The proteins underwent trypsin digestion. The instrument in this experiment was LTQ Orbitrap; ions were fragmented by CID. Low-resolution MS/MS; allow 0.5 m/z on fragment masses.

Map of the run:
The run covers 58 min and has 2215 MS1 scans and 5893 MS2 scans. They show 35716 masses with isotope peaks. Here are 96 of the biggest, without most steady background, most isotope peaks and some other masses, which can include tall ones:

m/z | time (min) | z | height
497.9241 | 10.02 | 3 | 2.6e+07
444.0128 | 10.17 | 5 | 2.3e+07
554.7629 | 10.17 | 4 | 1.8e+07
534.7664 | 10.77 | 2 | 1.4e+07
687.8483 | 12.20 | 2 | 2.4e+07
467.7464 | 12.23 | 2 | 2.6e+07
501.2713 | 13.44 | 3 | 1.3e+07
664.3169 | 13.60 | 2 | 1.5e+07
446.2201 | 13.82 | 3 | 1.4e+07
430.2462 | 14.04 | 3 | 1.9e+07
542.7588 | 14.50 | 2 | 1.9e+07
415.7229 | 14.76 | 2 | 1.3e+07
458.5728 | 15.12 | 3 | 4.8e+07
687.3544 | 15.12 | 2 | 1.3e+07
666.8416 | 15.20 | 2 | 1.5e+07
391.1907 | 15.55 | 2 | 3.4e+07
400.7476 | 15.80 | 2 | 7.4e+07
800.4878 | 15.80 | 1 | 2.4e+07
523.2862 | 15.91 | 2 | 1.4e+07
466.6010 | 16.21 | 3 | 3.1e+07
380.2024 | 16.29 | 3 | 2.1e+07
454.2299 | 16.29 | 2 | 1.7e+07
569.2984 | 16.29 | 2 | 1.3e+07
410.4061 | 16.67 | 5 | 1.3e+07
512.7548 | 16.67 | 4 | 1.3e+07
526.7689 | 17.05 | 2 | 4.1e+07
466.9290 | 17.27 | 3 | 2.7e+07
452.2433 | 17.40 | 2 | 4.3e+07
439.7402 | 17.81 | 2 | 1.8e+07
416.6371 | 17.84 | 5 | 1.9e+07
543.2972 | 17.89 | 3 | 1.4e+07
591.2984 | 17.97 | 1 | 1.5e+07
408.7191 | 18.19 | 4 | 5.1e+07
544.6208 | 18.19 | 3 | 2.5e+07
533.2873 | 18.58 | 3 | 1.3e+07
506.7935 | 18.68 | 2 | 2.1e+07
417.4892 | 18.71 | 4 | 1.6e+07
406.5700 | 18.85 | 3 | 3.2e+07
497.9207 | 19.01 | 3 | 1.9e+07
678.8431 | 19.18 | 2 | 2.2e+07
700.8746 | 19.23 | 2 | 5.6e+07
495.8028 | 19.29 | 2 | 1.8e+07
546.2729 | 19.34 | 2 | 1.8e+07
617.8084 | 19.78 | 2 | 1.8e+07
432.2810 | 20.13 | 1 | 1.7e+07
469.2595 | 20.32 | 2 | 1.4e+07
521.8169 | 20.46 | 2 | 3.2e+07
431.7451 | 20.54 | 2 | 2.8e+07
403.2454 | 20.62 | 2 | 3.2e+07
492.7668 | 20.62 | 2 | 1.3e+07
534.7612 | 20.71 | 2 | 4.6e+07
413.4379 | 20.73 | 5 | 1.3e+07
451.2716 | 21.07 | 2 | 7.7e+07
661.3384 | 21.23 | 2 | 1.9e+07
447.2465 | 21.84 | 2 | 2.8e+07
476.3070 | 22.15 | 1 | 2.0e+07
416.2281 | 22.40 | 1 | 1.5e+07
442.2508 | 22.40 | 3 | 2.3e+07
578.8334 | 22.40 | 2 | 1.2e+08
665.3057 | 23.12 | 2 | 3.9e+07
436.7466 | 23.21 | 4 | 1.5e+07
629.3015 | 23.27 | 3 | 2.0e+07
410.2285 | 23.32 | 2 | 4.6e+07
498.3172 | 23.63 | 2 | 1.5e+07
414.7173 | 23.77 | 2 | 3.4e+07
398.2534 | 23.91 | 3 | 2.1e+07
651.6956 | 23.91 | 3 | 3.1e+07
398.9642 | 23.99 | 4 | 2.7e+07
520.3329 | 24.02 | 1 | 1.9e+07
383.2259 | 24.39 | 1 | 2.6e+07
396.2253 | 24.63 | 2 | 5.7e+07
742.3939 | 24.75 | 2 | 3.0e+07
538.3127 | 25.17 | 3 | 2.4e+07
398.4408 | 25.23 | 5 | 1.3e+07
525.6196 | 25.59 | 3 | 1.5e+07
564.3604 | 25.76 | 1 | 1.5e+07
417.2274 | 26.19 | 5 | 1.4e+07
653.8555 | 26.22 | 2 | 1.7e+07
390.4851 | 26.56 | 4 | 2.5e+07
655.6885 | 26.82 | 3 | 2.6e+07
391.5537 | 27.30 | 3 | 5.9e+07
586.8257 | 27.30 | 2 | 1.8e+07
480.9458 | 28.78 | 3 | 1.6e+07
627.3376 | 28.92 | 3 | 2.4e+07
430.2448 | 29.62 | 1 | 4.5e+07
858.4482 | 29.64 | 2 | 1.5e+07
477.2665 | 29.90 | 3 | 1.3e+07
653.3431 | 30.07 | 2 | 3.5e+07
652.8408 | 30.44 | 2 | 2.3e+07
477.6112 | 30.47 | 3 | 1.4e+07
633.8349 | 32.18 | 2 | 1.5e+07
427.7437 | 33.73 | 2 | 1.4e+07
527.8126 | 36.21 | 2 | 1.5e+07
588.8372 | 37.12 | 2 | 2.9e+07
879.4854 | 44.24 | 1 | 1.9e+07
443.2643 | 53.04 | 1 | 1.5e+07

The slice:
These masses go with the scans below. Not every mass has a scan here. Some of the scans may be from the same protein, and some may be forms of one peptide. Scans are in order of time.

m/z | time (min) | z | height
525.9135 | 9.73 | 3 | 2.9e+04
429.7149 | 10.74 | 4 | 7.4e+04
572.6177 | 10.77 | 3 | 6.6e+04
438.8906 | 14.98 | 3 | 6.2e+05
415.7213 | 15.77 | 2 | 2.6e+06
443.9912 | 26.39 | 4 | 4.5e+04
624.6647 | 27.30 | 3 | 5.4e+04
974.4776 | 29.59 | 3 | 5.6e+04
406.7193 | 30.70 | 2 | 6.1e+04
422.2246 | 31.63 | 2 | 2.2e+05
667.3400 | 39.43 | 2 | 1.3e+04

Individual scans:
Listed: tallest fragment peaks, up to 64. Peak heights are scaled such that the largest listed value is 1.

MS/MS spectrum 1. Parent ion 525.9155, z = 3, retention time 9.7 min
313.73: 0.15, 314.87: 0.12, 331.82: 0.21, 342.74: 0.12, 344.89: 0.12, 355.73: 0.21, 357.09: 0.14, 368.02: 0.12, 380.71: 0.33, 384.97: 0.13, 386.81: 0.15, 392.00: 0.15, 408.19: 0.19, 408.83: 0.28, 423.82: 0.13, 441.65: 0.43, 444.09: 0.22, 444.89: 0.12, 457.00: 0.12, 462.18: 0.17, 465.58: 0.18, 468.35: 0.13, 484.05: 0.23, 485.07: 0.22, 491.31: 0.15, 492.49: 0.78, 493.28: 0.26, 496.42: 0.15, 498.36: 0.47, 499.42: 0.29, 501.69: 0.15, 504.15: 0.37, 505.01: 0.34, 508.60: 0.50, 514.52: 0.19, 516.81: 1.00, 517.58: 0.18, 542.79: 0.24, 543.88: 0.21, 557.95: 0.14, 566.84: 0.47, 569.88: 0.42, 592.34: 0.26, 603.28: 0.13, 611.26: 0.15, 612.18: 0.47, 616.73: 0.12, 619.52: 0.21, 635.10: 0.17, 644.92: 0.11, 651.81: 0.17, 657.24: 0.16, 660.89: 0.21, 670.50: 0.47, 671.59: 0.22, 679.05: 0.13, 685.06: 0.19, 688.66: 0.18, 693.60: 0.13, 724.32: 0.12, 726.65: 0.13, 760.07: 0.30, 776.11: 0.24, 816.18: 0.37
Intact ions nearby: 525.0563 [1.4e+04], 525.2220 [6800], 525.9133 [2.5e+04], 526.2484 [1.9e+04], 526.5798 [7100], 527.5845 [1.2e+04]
Peptide: no peptide assigned

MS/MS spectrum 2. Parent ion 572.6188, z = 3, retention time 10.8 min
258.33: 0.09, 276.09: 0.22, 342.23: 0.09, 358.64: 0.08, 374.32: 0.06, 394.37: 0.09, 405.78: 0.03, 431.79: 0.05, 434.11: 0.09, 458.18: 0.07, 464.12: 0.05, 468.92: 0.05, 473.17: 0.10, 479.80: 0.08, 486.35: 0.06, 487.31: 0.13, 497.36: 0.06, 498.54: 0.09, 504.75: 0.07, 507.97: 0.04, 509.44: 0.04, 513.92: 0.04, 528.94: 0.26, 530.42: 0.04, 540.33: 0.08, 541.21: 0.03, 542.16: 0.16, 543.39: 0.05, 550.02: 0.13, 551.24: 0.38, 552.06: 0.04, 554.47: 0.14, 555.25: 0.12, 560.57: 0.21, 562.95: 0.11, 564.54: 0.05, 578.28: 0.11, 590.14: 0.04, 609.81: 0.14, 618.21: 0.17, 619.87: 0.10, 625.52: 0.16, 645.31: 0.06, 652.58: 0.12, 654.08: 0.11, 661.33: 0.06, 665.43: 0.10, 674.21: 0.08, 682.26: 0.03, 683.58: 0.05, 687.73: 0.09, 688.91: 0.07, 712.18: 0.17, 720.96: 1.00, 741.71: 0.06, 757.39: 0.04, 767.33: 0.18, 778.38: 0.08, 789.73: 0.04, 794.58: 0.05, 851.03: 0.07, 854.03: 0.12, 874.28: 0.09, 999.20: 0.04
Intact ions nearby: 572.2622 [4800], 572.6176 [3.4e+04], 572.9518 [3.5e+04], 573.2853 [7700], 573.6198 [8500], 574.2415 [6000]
Peptide: M(ox)GHAGAIISGGKGTADEK
Reliability: very strong, 99%
Annotated peaks:
258.33: 0.09 unknown, 276.09: 0.22 y2, 342.23: 0.09 unknown, 358.64: 0.08 unknown, 374.32: 0.06 unknown, 394.37: 0.09 unknown, 405.78: 0.03 unknown, 431.79: 0.05 unknown, 434.11: 0.09 unknown, 458.18: 0.07 unknown, 464.12: 0.05 unknown, 468.92: 0.05 unknown, 473.17: 0.10 unknown, 479.80: 0.08 unknown, 486.35: 0.06 unknown, 487.31: 0.13 unknown, 497.36: 0.06 unknown, 498.54: 0.09 unknown, 504.75: 0.07 unknown, 507.97: 0.04 unknown, 509.44: 0.04 unknown, 513.92: 0.04 unknown, 528.94: 0.26 unknown, 530.42: 0.04 unknown, 540.33: 0.08 unknown, 541.21: 0.03 unknown, 542.16: 0.16 unknown, 543.39: 0.05 unknown, 550.02: 0.13 unknown, 551.24: 0.38 unknown, 552.06: 0.04 unknown, 554.47: 0.14 unknown, 555.25: 0.12 unknown, 560.57: 0.21 unknown, 562.95: 0.11 y5, 564.54: 0.05 unknown, 578.28: 0.11 unknown, 590.14: 0.04 unknown, 609.81: 0.14 unknown, 618.21: 0.17 unknown, 619.87: 0.10 y6, 625.52: 0.16 unknown, 645.31: 0.06 unknown, 652.58: 0.12 y14++, 654.08: 0.11 b7, 661.33: 0.06 unknown, 665.43: 0.10 unknown, 674.21: 0.08 unknown, 682.26: 0.03 unknown, 683.58: 0.05 unknown, 687.73: 0.09 y15++, 688.91: 0.07 unknown, 712.18: 0.17 unknown, 720.96: 1.00 b16++, 741.71: 0.06 unknown, 757.39: 0.04 unknown, 767.33: 0.18 b8, 778.38: 0.08 unknown, 789.73: 0.04 unknown, 794.58: 0.05 unknown, 851.03: 0.07 unknown, 854.03: 0.12 b9, 874.28: 0.09 unknown, 999.20: 0.04 unknown

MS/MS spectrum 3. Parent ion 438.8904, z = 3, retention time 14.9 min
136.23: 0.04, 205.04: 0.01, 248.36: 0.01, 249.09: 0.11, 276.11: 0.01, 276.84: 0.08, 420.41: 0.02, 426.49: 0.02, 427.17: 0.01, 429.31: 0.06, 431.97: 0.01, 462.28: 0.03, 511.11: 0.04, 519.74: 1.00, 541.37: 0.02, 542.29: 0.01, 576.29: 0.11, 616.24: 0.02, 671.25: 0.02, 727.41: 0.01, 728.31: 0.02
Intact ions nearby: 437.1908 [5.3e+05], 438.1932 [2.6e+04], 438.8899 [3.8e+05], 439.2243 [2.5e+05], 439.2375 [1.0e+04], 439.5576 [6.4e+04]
Peptide: (ac)-M(ox)SRYRSVTTR
Reliability: moderate, 65%
Alternative assignments: none of these [very weak, 35%]
Annotated peaks:
136.23: 0.04 imm Y, 205.04: 0.01 unknown, 248.36: 0.01 unknown, 249.09: 0.11 a2, 276.11: 0.01 unknown, 276.84: 0.08 b2, 420.41: 0.02 unknown, 426.49: 0.02 unknown, 427.17: 0.01 unknown, 429.31: 0.06 unknown, 431.97: 0.01 unknown, 462.28: 0.03 unknown, 511.11: 0.04 unknown, 519.74: 1.00 y8++, 541.37: 0.02 unknown, 542.29: 0.01 unknown, 576.29: 0.11 unknown, 616.24: 0.02 unknown, 671.25: 0.02 unknown, 727.41: 0.01 unknown, 728.31: 0.02 unknown

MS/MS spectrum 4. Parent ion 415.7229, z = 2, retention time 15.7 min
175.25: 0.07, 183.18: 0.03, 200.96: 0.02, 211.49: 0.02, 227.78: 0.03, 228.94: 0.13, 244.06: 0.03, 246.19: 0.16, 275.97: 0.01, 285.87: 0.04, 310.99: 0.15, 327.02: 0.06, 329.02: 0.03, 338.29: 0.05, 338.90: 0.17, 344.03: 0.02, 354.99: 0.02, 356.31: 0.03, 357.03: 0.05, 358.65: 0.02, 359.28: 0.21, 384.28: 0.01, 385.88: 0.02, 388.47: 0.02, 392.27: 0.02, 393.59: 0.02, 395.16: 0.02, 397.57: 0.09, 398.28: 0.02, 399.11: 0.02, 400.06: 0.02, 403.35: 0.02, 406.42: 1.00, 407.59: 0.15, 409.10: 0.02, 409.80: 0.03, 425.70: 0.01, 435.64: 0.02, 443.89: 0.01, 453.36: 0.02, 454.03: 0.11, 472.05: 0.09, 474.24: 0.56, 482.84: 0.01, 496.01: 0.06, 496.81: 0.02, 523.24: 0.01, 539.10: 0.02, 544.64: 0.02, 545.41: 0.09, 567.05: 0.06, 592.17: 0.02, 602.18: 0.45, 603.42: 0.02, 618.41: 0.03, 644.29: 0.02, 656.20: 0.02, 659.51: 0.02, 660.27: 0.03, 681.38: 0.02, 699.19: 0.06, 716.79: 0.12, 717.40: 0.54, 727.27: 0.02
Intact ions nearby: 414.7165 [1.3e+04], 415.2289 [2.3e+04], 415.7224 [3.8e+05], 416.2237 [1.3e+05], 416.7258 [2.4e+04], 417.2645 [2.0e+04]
Peptide: no reliable match

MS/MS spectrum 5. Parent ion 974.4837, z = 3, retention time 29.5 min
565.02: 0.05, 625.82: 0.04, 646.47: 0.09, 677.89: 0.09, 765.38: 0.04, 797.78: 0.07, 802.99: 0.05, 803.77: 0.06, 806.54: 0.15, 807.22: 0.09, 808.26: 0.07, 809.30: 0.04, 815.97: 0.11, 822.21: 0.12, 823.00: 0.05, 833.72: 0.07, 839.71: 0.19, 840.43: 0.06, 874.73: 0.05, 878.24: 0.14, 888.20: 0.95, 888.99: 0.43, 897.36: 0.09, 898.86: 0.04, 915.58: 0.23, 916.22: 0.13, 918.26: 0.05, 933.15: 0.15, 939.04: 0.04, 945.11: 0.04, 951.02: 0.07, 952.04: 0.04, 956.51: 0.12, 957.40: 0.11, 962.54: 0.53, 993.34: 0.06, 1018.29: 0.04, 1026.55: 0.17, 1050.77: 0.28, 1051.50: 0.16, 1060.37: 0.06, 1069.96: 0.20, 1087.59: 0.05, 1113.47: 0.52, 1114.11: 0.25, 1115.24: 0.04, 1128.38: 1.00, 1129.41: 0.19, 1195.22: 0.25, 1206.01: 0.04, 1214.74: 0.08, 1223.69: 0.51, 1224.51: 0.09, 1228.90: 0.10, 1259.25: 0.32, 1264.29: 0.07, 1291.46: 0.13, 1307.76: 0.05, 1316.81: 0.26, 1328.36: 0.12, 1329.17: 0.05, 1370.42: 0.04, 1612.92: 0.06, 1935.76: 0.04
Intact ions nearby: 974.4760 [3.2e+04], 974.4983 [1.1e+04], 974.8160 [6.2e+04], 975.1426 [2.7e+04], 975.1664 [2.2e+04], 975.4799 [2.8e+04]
Peptide: DWSGGTGTGTPPVIQGERPETPIGGPAADV with an M+2 precursor
Reliability: weak, 50%
Alternative assignments: none of these [weak, 50%]
Annotated peaks:
565.02: 0.05 unknown, 625.82: 0.04 unknown, 646.47: 0.09 unknown, 677.89: 0.09 unknown, 765.38: 0.04 unknown, 797.78: 0.07 unknown, 802.99: 0.05 unknown, 803.77: 0.06 unknown, 806.54: 0.15 unknown, 807.22: 0.09 unknown, 808.26: 0.07 unknown, 809.30: 0.04 unknown, 815.97: 0.11 unknown, 822.21: 0.12 unknown, 823.00: 0.05 unknown, 833.72: 0.07 unknown, 839.71: 0.19 unknown, 840.43: 0.06 unknown, 874.73: 0.05 unknown, 878.24: 0.14 unknown, 888.20: 0.95 unknown, 888.99: 0.43 unknown, 897.36: 0.09 y10, 898.86: 0.04 b18++, 915.58: 0.23 unknown, 916.22: 0.13 unknown, 918.26: 0.05 unknown, 933.15: 0.15 unknown, 939.04: 0.04 unknown, 945.11: 0.04 unknown, 951.02: 0.07 unknown, 952.04: 0.04 unknown, 956.51: 0.12 unknown, 957.40: 0.11 unknown, 962.54: 0.53 unknown, 993.34: 0.06 unknown, 1018.29: 0.04 unknown, 1026.55: 0.17 y11, 1050.77: 0.28 unknown, 1051.50: 0.16 y21++, 1060.37: 0.06 unknown, 1069.96: 0.20 unknown, 1087.59: 0.05 unknown, 1113.47: 0.52 unknown, 1114.11: 0.25 unknown, 1115.24: 0.04 unknown, 1128.38: 1.00 unknown, 1129.41: 0.19 unknown, 1195.22: 0.25 unknown, 1206.01: 0.04 unknown, 1214.74: 0.08 unknown, 1223.69: 0.51 unknown, 1224.51: 0.09 unknown, 1228.90: 0.10 y26-H2O++, 1259.25: 0.32 unknown, 1264.29: 0.07 b26-H2O++, 1291.46: 0.13 unknown, 1307.76: 0.05 unknown, 1316.81: 0.26 unknown, 1328.36: 0.12 unknown, 1329.17: 0.05 unknown, 1370.42: 0.04 unknown, 1612.92: 0.06 unknown, 1935.76: 0.04 unknown

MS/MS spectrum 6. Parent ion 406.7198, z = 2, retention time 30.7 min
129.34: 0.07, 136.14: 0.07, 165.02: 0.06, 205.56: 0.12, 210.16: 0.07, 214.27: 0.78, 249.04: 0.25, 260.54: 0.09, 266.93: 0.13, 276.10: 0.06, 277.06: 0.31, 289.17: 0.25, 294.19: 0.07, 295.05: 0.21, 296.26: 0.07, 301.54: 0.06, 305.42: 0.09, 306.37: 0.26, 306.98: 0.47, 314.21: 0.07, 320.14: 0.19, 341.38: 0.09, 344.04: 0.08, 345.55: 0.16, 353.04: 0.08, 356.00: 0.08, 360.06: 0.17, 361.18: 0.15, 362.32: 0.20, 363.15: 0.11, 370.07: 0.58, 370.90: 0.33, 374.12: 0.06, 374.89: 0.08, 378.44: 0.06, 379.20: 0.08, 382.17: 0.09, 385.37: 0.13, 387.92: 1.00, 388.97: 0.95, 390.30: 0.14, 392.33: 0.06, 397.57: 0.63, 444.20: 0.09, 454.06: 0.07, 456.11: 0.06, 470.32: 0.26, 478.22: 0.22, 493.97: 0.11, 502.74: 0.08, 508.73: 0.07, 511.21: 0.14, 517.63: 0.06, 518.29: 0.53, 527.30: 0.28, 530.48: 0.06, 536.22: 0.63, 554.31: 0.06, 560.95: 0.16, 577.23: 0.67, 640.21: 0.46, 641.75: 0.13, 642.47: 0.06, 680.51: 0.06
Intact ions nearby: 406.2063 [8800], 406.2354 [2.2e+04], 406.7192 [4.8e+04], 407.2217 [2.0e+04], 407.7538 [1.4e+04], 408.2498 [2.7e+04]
Peptide: EFGGKFK
Reliability: weak, 50%
Alternative assignments: none of these [weak, 50%]
Annotated peaks:
129.34: 0.07 unknown, 136.14: 0.07 unknown, 165.02: 0.06 unknown, 205.56: 0.12 unknown, 210.16: 0.07 unknown, 214.27: 0.78 unknown, 249.04: 0.25 a2, 260.54: 0.09 unknown, 266.93: 0.13 unknown, 276.10: 0.06 y2-H2O, 277.06: 0.31 b2, 289.17: 0.25 unknown, 294.19: 0.07 y2, 295.05: 0.21 unknown, 296.26: 0.07 unknown, 301.54: 0.06 unknown, 305.42: 0.09 unknown, 306.37: 0.26 unknown, 306.98: 0.47 unknown, 314.21: 0.07 unknown, 320.14: 0.19 unknown, 341.38: 0.09 unknown, 344.04: 0.08 unknown, 345.55: 0.16 unknown, 353.04: 0.08 unknown, 356.00: 0.08 unknown, 360.06: 0.17 unknown, 361.18: 0.15 unknown, 362.32: 0.20 unknown, 363.15: 0.11 unknown, 370.07: 0.58 unknown, 370.90: 0.33 unknown, 374.12: 0.06 unknown, 374.89: 0.08 unknown, 378.44: 0.06 unknown, 379.20: 0.08 unknown, 382.17: 0.09 unknown, 385.37: 0.13 unknown, 387.92: 1.00 unknown, 388.97: 0.95 unknown, 390.30: 0.14 unknown, 392.33: 0.06 unknown, 397.57: 0.63 prec-H2O++, 444.20: 0.09 unknown, 454.06: 0.07 unknown, 456.11: 0.06 unknown, 470.32: 0.26 unknown, 478.22: 0.22 unknown, 493.97: 0.11 unknown, 502.74: 0.08 unknown, 508.73: 0.07 unknown, 511.21: 0.14 unknown, 517.63: 0.06 unknown, 518.29: 0.53 unknown, 527.30: 0.28 unknown, 530.48: 0.06 unknown, 536.22: 0.63 y5, 554.31: 0.06 unknown, 560.95: 0.16 unknown, 577.23: 0.67 unknown, 640.21: 0.46 unknown, 641.75: 0.13 unknown, 642.47: 0.06 unknown, 680.51: 0.06 unknown

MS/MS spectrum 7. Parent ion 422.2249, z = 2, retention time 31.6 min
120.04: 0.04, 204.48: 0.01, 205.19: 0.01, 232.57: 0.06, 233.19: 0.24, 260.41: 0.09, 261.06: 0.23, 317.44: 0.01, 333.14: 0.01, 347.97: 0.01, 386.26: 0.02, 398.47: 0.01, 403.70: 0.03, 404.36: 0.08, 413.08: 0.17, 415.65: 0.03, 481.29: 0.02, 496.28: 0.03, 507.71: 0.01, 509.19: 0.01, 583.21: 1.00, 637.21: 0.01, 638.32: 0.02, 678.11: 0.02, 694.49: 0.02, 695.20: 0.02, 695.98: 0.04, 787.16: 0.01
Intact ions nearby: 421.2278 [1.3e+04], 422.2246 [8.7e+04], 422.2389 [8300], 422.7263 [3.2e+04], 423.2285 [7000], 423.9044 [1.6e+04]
Peptide: M(ox)LELGHK
Reliability: moderate, 70%
Alternative assignments: none of these [very weak, 30%]
Annotated peaks:
120.04: 0.04 a1, 204.48: 0.01 unknown, 205.19: 0.01 unknown, 232.57: 0.06 unknown, 233.19: 0.24 a2, 260.41: 0.09 unknown, 261.06: 0.23 b2, 317.44: 0.01 unknown, 333.14: 0.01 unknown, 347.97: 0.01 unknown, 386.26: 0.02 unknown, 398.47: 0.01 unknown, 403.70: 0.03 unknown, 404.36: 0.08 unknown, 413.08: 0.17 prec-H2O++, 415.65: 0.03 unknown, 481.29: 0.02 unknown, 496.28: 0.03 unknown, 507.71: 0.01 unknown, 509.19: 0.01 unknown, 583.21: 1.00 y5, 637.21: 0.01 unknown, 638.32: 0.02 unknown, 678.11: 0.02 unknown, 694.49: 0.02 unknown, 695.20: 0.02 unknown, 695.98: 0.04 unknown, 787.16: 0.01 unknown

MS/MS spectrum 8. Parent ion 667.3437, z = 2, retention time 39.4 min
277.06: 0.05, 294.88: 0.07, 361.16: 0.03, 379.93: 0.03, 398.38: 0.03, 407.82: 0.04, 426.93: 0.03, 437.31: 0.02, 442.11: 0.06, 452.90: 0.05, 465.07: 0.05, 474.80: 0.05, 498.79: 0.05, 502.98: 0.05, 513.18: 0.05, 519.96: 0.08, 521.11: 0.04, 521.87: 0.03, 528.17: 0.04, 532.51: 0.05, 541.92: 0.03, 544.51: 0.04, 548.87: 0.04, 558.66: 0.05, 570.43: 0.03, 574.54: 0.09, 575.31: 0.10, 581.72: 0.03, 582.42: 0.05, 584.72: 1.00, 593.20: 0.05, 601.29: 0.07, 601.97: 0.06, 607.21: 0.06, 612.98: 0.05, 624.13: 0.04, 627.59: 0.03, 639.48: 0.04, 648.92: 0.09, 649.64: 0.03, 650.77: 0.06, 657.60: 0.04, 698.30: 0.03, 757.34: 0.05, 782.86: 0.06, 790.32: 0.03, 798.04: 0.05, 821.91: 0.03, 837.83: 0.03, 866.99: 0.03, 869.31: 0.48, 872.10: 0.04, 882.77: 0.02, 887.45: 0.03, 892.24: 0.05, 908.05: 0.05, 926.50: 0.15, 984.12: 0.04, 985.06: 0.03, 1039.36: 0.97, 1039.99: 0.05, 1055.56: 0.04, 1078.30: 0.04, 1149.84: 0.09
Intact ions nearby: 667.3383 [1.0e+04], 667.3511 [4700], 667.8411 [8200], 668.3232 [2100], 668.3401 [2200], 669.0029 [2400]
Peptide: ALADAAREAGLEF
Reliability: very strong, 99%
Annotated peaks:
277.06: 0.05 y2-H2O, 294.88: 0.07 y2, 361.16: 0.03 unknown, 379.93: 0.03 unknown, 398.38: 0.03 unknown, 407.82: 0.04 unknown, 426.93: 0.03 unknown, 437.31: 0.02 unknown, 442.11: 0.06 b5, 452.90: 0.05 unknown, 465.07: 0.05 y4, 474.80: 0.05 unknown, 498.79: 0.05 unknown, 502.98: 0.05 unknown, 513.18: 0.05 b6, 519.96: 0.08 b11++, 521.11: 0.04 unknown, 521.87: 0.03 unknown, 528.17: 0.04 unknown, 532.51: 0.05 unknown, 541.92: 0.03 unknown, 544.51: 0.04 unknown, 548.87: 0.04 unknown, 558.66: 0.05 unknown, 570.43: 0.03 unknown, 574.54: 0.09 unknown, 575.31: 0.10 y11++, 581.72: 0.03 unknown, 582.42: 0.05 unknown, 584.72: 1.00 b12++, 593.20: 0.05 unknown, 601.29: 0.07 unknown, 601.97: 0.06 unknown, 607.21: 0.06 unknown, 612.98: 0.05 unknown, 624.13: 0.04 unknown, 627.59: 0.03 unknown, 639.48: 0.04 unknown, 648.92: 0.09 unknown, 649.64: 0.03 unknown, 650.77: 0.06 unknown, 657.60: 0.04 unknown, 698.30: 0.03 unknown, 757.34: 0.05 unknown, 782.86: 0.06 unknown, 790.32: 0.03 unknown, 798.04: 0.05 unknown, 821.91: 0.03 unknown, 837.83: 0.03 unknown, 866.99: 0.03 unknown, 869.31: 0.48 b9, 872.10: 0.04 unknown, 882.77: 0.02 unknown, 887.45: 0.03 unknown, 892.24: 0.05 y8, 908.05: 0.05 unknown, 926.50: 0.15 b10, 984.12: 0.04 unknown, 985.06: 0.03 unknown, 1039.36: 0.97 b11, 1039.99: 0.05 unknown, 1055.56: 0.04 unknown, 1078.30: 0.04 y10, 1149.84: 0.09 unknown

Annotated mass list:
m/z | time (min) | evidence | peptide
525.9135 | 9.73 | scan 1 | not assigned
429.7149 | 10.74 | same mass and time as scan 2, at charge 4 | M(ox)GHAGAIISGGKGTADEK
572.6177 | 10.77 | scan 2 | M(ox)GHAGAIISGGKGTADEK
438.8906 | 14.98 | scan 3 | (ac)-M(ox)SRYRSVTTR (uncertain)
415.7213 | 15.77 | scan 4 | not assigned
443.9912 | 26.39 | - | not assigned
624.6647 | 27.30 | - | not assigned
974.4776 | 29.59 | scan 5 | DWSGGTGTGTPPVIQGERPETPIGGPAADV with an M+2 precursor (uncertain)
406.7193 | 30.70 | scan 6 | EFGGKFK (uncertain)
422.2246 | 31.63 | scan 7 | M(ox)LELGHK (uncertain)
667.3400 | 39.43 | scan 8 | ALADAAREAGLEF